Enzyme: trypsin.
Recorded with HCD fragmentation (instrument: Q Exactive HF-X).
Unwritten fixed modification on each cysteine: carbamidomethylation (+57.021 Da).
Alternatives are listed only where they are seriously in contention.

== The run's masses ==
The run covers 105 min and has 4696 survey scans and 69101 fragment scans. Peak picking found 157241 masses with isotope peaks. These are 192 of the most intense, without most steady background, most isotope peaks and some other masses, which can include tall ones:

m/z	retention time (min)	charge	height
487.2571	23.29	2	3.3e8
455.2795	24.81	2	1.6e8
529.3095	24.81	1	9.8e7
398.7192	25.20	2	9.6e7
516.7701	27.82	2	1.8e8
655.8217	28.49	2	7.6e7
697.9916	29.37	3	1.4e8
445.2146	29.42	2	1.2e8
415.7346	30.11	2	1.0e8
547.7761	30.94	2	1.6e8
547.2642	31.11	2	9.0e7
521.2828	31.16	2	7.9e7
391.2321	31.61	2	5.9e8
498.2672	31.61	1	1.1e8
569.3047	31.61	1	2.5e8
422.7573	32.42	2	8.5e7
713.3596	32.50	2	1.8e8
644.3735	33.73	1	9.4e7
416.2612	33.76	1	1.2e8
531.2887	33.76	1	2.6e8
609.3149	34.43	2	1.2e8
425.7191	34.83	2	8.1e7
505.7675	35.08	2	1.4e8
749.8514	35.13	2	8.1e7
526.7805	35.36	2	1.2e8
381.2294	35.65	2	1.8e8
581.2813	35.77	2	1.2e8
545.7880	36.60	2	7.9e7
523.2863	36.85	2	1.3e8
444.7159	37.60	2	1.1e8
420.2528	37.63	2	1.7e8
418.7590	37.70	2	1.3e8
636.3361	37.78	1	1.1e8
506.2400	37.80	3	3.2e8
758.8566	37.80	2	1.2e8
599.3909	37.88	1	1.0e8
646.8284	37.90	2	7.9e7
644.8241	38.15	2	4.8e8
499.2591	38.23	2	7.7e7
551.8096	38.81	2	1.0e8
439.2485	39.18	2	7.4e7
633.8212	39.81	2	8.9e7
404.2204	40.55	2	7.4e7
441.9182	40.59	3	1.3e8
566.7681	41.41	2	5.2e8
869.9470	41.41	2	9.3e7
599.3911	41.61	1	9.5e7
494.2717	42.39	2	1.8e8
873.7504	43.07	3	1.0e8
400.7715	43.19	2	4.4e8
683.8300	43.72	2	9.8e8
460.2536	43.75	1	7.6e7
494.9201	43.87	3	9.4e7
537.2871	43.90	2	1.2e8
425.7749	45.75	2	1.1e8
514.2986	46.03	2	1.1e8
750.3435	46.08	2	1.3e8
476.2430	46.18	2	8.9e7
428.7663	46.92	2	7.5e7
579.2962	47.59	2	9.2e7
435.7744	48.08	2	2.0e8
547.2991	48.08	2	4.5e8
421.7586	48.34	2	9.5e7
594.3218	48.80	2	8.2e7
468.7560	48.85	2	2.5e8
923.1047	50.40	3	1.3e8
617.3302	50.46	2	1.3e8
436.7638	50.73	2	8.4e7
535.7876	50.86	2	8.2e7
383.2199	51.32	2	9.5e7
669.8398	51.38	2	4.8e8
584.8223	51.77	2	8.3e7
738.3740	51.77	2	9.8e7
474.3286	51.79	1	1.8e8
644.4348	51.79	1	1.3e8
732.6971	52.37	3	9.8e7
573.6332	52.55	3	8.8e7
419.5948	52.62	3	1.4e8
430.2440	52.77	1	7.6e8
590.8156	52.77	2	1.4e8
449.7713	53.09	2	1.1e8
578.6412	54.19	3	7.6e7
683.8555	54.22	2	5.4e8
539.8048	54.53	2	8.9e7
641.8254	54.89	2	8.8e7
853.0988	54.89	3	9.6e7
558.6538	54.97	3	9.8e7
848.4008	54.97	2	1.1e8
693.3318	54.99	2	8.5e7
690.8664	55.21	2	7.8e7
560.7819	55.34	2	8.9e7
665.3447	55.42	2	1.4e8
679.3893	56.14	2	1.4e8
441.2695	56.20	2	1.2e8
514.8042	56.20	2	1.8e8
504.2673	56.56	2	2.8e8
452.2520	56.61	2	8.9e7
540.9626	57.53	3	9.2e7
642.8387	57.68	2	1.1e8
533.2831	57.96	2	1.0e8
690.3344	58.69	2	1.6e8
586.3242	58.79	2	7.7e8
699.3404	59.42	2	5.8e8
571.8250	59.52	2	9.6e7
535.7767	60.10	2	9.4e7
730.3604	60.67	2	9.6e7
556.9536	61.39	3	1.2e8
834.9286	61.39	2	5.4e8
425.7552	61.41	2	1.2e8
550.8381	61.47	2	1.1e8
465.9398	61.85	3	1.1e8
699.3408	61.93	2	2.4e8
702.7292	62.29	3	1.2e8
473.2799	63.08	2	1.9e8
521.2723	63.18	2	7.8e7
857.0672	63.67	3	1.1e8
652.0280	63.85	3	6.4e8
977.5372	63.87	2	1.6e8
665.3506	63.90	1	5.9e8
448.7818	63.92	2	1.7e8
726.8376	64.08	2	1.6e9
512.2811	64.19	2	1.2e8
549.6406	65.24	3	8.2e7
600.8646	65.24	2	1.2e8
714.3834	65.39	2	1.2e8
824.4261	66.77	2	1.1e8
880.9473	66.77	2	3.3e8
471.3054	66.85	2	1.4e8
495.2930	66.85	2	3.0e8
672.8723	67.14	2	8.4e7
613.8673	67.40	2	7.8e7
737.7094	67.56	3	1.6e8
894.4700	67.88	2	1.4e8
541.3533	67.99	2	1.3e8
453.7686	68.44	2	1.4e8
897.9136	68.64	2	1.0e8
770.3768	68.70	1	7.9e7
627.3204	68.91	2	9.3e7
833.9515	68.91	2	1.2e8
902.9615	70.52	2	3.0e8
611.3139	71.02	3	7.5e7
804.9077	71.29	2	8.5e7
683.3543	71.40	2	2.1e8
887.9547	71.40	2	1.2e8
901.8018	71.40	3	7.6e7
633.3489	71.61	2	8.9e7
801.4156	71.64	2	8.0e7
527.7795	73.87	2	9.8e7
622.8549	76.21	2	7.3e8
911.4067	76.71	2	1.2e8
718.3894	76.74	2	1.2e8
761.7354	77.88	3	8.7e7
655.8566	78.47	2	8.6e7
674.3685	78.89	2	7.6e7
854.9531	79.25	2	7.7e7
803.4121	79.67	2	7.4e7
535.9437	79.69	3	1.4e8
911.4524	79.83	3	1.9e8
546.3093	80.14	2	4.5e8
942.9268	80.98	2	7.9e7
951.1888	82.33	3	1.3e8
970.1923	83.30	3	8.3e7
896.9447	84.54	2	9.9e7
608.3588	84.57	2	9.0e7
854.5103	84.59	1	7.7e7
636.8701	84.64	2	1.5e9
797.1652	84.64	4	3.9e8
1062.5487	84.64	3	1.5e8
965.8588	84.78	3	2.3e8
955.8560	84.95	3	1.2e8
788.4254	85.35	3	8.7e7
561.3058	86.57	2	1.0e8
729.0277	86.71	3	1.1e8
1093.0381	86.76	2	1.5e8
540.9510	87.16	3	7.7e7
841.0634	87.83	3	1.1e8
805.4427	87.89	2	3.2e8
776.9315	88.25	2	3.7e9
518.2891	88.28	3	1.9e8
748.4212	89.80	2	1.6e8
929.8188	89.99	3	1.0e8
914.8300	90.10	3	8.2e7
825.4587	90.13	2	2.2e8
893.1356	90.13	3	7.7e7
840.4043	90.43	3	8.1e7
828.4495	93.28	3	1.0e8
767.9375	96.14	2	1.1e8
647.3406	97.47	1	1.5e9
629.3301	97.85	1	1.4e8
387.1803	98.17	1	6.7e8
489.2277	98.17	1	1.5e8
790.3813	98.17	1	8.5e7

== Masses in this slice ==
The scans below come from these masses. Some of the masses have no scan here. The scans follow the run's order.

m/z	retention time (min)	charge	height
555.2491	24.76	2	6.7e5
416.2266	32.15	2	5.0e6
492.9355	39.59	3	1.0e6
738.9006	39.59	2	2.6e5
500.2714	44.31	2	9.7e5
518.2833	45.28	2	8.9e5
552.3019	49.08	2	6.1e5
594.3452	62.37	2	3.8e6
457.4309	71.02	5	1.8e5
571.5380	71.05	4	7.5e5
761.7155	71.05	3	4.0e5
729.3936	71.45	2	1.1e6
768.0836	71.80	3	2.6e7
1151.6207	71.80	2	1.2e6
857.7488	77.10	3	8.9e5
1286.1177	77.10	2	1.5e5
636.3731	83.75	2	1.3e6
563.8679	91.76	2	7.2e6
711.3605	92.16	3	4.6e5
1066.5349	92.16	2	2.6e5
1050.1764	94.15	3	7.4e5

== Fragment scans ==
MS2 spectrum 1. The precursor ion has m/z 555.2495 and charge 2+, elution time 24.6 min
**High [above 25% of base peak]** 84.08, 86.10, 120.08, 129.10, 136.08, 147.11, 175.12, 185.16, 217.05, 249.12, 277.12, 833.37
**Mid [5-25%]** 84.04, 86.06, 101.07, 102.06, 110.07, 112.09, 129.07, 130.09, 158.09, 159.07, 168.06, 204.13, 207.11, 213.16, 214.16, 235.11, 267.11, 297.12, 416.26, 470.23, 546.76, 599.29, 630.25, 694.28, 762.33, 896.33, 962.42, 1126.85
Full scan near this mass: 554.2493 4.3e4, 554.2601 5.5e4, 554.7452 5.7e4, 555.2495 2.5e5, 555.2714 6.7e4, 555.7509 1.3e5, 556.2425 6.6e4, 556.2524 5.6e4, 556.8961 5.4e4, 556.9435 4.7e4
Candidate peptides:
#1 FEAYEHEGK, probability 99%
Peak labels: 84.04 = imm E-18 | 84.08 = imm K-17 | 102.06 = imm E | 110.07 = imm H | 120.08 = imm F | 129.10 = y1-18 | 130.09 = y1-17 | 136.08 = imm Y | 147.11 = y1 | 204.13 = y2 | 207.11 = internal-AY-28 | 235.11 = internal-AY | 249.12 = a2 | 267.11 = internal-EH | 277.12 = b2 | 470.23 = y4 | 599.29 = y5 | 762.33 = y6 | 833.37 = y7 | 962.42 = y8

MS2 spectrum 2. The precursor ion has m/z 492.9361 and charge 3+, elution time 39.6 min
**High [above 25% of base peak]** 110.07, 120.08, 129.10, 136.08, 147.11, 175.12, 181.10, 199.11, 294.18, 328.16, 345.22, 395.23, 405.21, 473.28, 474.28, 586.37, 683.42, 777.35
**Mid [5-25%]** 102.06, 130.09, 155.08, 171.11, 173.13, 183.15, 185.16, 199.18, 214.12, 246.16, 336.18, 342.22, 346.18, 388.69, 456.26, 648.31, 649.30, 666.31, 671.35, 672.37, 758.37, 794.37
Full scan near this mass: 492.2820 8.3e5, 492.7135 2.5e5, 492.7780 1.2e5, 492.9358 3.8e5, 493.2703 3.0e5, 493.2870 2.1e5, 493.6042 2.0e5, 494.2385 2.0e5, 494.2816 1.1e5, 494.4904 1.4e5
Candidate peptides:
#1 QALHSEQPLQVAR, probability 99%
Peak labels: 102.06 = imm E | 110.07 = imm H | 175.12 = y1 | 246.16 = y2 | 342.22 = y6^2+ | 345.22 = y3 | 388.69 = b7-18^2+ | 456.26 = y4-17 | 473.28 = y4 | 586.37 = y5 | 648.31 = b6-18 | 649.30 = b6-17 | 666.31 = b6 | 683.42 = y6 | 777.35 = b7-17 | 794.37 = b7

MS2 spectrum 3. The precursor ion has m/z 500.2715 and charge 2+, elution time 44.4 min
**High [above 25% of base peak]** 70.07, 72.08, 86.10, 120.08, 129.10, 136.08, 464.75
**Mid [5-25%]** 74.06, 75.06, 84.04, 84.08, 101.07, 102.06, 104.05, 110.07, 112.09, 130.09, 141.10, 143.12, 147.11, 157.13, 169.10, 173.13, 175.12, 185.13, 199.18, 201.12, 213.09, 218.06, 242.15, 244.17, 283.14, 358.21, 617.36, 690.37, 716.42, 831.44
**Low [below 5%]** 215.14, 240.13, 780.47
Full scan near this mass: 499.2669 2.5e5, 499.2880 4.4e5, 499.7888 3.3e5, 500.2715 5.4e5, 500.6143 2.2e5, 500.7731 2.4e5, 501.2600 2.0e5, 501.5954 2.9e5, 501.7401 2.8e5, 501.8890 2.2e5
Candidate peptides:
#1 APDVVEVE[+14.0157]K, probability 45%
#2 APDVVE[+14.0157]VEK, probability 45%
The fragments leave the site open.
Peak labels, taking the likeliest candidate: 70.07 = imm P | 72.08 = imm V | 84.04 = imm E-18 | 84.08 = imm K-17 | 102.06 = imm E | 129.10 = y1-18 | 130.09 = y1-17 | 141.10 = a2 | 147.11 = y1 | 169.10 = b2 | 464.75 = y8^2+ | 617.36 = y5 | 716.42 = y6 | 831.44 = y7

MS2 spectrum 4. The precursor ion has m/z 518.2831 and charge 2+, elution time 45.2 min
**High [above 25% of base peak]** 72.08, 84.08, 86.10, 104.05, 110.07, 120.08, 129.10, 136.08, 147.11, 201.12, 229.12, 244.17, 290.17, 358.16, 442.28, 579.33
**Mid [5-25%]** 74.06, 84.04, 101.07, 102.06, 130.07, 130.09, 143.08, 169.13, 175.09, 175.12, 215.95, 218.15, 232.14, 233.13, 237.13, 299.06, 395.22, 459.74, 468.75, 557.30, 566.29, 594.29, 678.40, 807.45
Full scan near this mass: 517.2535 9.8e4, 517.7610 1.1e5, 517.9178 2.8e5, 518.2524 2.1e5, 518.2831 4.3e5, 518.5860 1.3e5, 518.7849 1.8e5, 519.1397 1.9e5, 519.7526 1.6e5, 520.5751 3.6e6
Candidate peptides: no confident match

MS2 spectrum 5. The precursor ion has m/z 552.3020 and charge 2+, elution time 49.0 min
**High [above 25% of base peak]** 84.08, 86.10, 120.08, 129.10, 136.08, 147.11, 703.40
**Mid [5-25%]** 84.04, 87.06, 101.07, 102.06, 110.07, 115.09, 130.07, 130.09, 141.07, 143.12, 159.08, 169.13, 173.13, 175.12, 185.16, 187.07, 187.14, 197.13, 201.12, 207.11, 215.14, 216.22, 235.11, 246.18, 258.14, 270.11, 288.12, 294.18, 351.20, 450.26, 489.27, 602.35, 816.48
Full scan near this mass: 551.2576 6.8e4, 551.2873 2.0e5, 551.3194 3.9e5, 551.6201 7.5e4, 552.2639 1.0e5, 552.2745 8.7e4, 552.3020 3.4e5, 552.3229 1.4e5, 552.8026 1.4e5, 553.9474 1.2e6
Candidate peptides:
#1 ADTLTLNEVK, probability 99%
Peak labels: 84.04 = imm E-18 | 84.08 = imm K-17 | 86.10 = imm L/I | 87.06 = imm N | 102.06 = imm E | 129.10 = y1-18 | 130.09 = y1-17 | 147.11 = y1 | 159.08 = a2 | 187.07 = b2 | 246.18 = y2 | 270.11 = b3-18 | 288.12 = b3 | 450.26 = y8-18^2+ | 489.27 = y4 | 602.35 = y5 | 703.40 = y6 | 816.48 = y7

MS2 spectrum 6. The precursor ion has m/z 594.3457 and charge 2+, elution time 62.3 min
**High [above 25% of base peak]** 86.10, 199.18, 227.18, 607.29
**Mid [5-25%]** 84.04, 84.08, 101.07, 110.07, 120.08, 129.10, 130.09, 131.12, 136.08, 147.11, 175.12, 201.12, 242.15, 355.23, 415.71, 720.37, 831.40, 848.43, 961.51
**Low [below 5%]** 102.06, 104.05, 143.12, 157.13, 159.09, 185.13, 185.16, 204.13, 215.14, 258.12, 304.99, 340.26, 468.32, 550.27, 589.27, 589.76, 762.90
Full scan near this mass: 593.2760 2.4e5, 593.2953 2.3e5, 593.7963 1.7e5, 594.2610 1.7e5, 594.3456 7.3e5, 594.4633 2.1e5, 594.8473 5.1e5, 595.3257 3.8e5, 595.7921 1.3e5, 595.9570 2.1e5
Candidate peptides:
#1 IIIQIGGTNMK, probability 99%
Peak labels: 84.04 = imm Q-17 | 84.08 = imm K-17 | 86.10 = imm L/I | 101.07 = imm Q | 104.05 = imm M | 129.10 = y1-18 | 130.09 = y1-17 | 147.11 = y1 | 199.18 = a2 | 227.18 = b2 | 242.15 = internal-IQ | 340.26 = b3 | 355.23 = internal-IIQ | 415.71 = y8-18^2+ | 468.32 = b4 | 550.27 = y5 | 589.27 = y6-18 | 607.29 = y6 | 720.37 = y7 | 831.40 = y8-17 | 848.43 = y8 | 961.51 = y9

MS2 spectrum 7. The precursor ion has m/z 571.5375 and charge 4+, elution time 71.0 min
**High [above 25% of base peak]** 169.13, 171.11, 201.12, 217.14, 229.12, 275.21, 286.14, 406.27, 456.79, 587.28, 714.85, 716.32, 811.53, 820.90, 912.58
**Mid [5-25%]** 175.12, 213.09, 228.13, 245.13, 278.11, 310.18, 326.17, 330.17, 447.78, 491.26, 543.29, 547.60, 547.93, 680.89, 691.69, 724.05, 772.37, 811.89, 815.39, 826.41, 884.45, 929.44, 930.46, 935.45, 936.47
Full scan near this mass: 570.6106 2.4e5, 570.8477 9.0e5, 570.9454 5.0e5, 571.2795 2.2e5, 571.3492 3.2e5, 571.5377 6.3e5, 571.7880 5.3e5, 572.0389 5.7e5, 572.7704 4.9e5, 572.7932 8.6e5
Candidate peptides:
#1 IMGLDLPDGGHLTHGFMTDKK, probability 90%
Peak labels: 217.14 = a2 | 245.13 = b2 | 275.21 = y2 | 286.14 = internal-GLD | 326.17 = internal-DLP | 547.60 = y15^3+ | 547.93 = y15^3+ M+1 | 714.85 = y13^2+ | 772.37 = y14^2+ | 811.89 = y15-18^2+ | 820.90 = y15^2+ | 826.41 = y7

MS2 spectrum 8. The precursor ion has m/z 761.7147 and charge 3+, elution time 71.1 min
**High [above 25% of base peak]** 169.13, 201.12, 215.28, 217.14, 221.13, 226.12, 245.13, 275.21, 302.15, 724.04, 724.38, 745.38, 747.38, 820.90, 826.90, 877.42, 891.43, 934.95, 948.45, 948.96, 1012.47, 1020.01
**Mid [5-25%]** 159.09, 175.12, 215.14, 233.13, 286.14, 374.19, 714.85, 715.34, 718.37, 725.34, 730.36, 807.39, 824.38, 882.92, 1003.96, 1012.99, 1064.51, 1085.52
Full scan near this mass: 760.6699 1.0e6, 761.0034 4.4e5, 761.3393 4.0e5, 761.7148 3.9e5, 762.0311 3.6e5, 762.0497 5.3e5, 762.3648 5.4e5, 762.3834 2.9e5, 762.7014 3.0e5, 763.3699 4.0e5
Same neutral mass as scan 7, in a different charge state and at about the same time. Shared peaks include scan 7's b2, y2, y13^2+ and y15^2+.
Candidate peptides:
#1 IMGLDLPDGGHLTHGFMTDKK, probability 90%
Peak labels: 217.14 = a2 | 245.13 = b2 | 275.21 = y2 | 286.14 = internal-GLD | 302.15 = b3 | 714.85 = y13^2+ | 820.90 = y15^2+ | 877.42 = y16^2+ | 934.95 = y17^2+ | 1020.01 = y19^2+ | 1064.51 = y9 | 1085.52 = y20^2+

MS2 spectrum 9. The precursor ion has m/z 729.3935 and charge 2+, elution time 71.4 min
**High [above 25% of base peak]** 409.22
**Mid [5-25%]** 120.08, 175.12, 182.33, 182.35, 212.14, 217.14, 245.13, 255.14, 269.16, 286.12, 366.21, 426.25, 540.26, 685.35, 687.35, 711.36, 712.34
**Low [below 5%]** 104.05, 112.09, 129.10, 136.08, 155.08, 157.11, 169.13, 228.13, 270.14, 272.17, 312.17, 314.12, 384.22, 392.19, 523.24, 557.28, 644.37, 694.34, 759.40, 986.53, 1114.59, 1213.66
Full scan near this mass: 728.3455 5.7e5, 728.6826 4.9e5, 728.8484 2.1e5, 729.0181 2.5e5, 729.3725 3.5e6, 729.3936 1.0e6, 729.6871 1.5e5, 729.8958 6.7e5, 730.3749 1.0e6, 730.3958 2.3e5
Candidate peptides:
#1 IMVQNIDEVLQR, probability 90%
Peak labels: 104.05 = imm M | 112.09 = imm R-17 | 157.11 = y1-18 | 175.12 = y1 | 217.14 = a2 | 245.13 = b2 | 644.37 = y5 | 759.40 = y6 | 986.53 = y8 | 1114.59 = y9 | 1213.66 = y10

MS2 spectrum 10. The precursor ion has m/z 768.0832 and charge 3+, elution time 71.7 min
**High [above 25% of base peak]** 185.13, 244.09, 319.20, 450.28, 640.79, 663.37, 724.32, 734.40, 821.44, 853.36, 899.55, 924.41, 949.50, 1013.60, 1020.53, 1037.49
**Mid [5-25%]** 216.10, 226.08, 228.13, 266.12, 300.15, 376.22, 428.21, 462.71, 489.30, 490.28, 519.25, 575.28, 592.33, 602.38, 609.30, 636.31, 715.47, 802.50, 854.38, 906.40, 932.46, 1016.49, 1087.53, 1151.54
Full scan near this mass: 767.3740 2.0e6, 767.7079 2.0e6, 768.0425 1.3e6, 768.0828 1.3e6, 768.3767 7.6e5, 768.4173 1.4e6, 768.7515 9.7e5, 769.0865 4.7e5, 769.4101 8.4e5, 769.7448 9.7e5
Candidate peptides:
#1 AIDQFKPTDATTNPSLLLAASK, probability 99%
Peak labels: 185.13 = b2 | 300.15 = b3 | 376.22 = y4 | 428.21 = b4 | 450.28 = y9^2+ | 489.30 = y5 | 575.28 = b5 | 602.38 = y6 | 636.31 = b12-18^2+ | 715.47 = y7 | 802.50 = y8 | 899.55 = y9 | 1013.60 = y10 | 1016.49 = b9 | 1087.53 = b10

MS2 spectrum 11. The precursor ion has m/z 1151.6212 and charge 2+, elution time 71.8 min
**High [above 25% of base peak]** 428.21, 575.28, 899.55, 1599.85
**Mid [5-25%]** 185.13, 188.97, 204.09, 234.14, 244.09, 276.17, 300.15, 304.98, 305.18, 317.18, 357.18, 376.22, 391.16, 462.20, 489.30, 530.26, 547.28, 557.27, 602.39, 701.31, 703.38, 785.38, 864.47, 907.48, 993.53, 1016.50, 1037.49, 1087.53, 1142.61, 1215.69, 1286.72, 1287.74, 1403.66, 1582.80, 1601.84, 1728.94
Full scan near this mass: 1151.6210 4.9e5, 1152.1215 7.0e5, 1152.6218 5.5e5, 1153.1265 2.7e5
The same neutral mass as scan 10, at another charge and at about the same time. Recurring here: scan 10's b4, b5, b9, b10, y4, y5, y6 and y9.
Candidate peptides:
#1 AIDQFKPTDATTNPSLLLAASK, probability 99%
Peak labels: 185.13 = b2 | 234.14 = y2 | 244.09 = internal-DQ | 276.17 = internal-FK | 300.15 = b3 | 305.18 = y3 | 376.22 = y4 | 391.16 = internal-DQF | 428.21 = b4 | 489.30 = y5 | 547.28 = a5 | 557.27 = b5-18 | 575.28 = b5 | 602.39 = y6 | 703.38 = b6 | 785.38 = b15-18^2+ | 864.47 = y17^2+ | 899.55 = y9 | 907.48 = b17^2+ | 993.53 = y19-17^2+ | 1016.50 = b9 | 1087.53 = b10 | 1142.61 = prec-18^2+ | 1215.69 = y12 | 1286.72 = y13 | 1403.66 = b13 | 1599.85 = y16

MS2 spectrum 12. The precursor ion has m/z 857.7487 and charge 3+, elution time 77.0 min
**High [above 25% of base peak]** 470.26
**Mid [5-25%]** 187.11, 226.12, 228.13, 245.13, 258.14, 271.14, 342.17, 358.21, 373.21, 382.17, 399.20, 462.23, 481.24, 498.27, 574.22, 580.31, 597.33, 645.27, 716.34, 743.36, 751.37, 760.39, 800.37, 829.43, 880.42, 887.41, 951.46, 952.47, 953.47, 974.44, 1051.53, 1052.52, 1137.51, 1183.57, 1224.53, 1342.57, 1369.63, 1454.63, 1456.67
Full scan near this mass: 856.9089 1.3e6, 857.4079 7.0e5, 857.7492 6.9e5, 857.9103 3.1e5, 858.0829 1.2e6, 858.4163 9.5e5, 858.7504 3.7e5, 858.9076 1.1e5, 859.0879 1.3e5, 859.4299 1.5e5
Candidate peptides:
#1 GNVQVVYPFLTESYSSSQDPPEK, probability 99%
Peak labels: 187.11 = y3^2+ | 228.13 = internal-VQ | 245.13 = internal-PF | 258.14 = y2-18 | 271.14 = b3 | 358.21 = internal-PFL | 373.21 = y3 | 382.17 = b4-17 | 399.20 = b4 | 470.26 = y4 | 481.24 = b5-17 | 498.27 = b5 | 580.31 = b6-17 | 597.33 = b6 | 743.36 = b7-17 | 760.39 = b7 | 800.37 = y7 | 887.41 = y8 | 974.44 = y9 | 1137.51 = y10 | 1224.53 = y11 | 1454.63 = y13

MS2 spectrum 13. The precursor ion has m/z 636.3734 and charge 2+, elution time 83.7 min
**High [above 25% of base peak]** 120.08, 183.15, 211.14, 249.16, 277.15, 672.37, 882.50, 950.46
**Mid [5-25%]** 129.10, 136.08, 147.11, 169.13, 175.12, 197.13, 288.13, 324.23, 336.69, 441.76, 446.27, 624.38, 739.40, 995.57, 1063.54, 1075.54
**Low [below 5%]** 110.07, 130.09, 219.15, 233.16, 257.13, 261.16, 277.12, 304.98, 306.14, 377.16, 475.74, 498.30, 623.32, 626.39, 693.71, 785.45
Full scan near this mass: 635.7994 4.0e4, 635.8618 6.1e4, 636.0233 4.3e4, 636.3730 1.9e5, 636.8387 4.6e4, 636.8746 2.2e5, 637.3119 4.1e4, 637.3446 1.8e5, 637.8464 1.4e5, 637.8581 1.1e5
Candidate peptides:
#1 IYIPLPE[+14.0157]VSAR, probability 30%
Peak labels: 136.08 = imm Y | 175.12 = y1 | 183.15 = internal-IP-28 | 211.14 = internal-IP | 249.16 = a2 | 277.15 = b2 | 324.23 = internal-IPL | 336.69 = y6^2+ | 441.76 = y8^2+ | 498.30 = y9^2+ | 672.37 = y6 | 785.45 = y7 | 882.50 = y8 | 995.57 = y9

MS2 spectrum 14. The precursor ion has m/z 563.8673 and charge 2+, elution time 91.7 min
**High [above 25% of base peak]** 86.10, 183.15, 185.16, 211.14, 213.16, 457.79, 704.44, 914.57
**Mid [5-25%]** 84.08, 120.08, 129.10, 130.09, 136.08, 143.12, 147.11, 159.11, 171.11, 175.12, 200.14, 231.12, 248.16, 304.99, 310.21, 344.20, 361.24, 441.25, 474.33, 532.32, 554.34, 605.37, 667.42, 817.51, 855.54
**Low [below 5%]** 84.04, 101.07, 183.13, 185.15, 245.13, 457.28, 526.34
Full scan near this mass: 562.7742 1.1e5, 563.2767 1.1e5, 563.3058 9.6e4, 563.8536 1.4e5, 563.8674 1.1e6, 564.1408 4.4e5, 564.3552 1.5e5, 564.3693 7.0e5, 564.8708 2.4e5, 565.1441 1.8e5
Candidate peptides:
#1 VLPIVMIITK, probability 99%
Peak labels: 84.08 = imm K-17 | 86.10 = imm L/I | 129.10 = y1-18 | 130.09 = y1-17 | 147.11 = y1 | 183.15 = internal-LP-28 | 185.16 = a2 | 211.14 = internal-LP | 213.16 = b2 | 231.12 = internal-VM | 245.13 = internal-MI | 248.16 = y2 | 310.21 = b3 | 344.20 = internal-IVM | 361.24 = y3 | 441.25 = internal-PIVM | 457.28 = internal-IVMI | 457.79 = y8^2+ | 474.33 = y4 | 554.34 = internal-PIVMI | 605.37 = y5 | 667.42 = internal-PIVMII | 704.44 = y6 | 817.51 = y7 | 914.57 = y8

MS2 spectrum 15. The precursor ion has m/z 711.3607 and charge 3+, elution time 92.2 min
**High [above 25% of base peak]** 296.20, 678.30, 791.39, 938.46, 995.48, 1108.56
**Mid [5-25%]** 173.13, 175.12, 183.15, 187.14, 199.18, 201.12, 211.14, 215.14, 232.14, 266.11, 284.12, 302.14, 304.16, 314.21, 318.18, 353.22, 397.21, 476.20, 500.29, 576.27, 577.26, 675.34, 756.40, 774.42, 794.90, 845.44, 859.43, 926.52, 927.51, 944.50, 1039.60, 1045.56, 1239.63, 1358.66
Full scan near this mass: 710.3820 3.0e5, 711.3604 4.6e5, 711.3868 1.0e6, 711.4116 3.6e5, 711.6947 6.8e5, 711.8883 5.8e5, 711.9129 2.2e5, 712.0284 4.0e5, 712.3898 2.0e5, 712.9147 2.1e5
Candidate peptides:
#1 [+42.0106]-ASTLESYVGHTVAVVTQDGR, probability 99%
Peak labels: 175.12 = y1 | 232.14 = y2 | 284.12 = b3-18 | 302.14 = b3 | 397.21 = b4-18 | 576.27 = y5 | 675.34 = y6 | 756.40 = y7-18 | 774.42 = y7 | 794.90 = y15^2+ | 845.44 = y8 | 859.43 = y16^2+ | 926.52 = y9-18 | 927.51 = y9-17 | 944.50 = y9 | 1045.56 = y10 | 1239.63 = y12 | 1358.66 = b13

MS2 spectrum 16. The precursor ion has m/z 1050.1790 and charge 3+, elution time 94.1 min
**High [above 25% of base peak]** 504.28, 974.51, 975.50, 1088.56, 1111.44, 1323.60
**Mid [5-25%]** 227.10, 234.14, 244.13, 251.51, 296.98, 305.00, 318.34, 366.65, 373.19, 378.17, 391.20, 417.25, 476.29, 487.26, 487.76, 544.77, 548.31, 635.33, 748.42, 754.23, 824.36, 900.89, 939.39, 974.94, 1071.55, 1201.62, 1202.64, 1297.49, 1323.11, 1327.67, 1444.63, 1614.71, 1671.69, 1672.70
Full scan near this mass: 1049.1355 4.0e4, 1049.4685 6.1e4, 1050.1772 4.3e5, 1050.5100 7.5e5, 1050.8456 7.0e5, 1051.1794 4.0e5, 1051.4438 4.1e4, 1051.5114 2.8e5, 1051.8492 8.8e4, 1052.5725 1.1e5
Candidate peptides: unknown

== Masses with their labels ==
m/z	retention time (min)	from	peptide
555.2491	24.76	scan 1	FEAYEHEGK
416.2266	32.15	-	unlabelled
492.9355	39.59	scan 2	QALHSEQPLQVAR
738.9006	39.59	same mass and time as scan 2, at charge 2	QALHSEQPLQVAR
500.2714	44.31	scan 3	APDVVEVE[+14.0157]K (site uncertain)
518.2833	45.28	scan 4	unlabelled
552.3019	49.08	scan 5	ADTLTLNEVK
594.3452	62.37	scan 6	IIIQIGGTNMK
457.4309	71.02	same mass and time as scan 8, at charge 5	IMGLDLPDGGHLTHGFMTDKK
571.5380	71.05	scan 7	IMGLDLPDGGHLTHGFMTDKK
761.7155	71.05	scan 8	IMGLDLPDGGHLTHGFMTDKK
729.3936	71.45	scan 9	IMVQNIDEVLQR
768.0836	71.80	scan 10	AIDQFKPTDATTNPSLLLAASK
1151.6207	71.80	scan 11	AIDQFKPTDATTNPSLLLAASK
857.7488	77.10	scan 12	GNVQVVYPFLTESYSSSQDPPEK
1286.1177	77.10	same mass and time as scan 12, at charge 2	GNVQVVYPFLTESYSSSQDPPEK
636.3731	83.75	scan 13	IYIPLPE[+14.0157]VSAR (only a guess)
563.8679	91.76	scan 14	VLPIVMIITK
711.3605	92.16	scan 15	[+42.0106]-ASTLESYVGHTVAVVTQDGR
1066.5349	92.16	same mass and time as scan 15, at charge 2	[+42.0106]-ASTLESYVGHTVAVVTQDGR
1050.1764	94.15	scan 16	unlabelled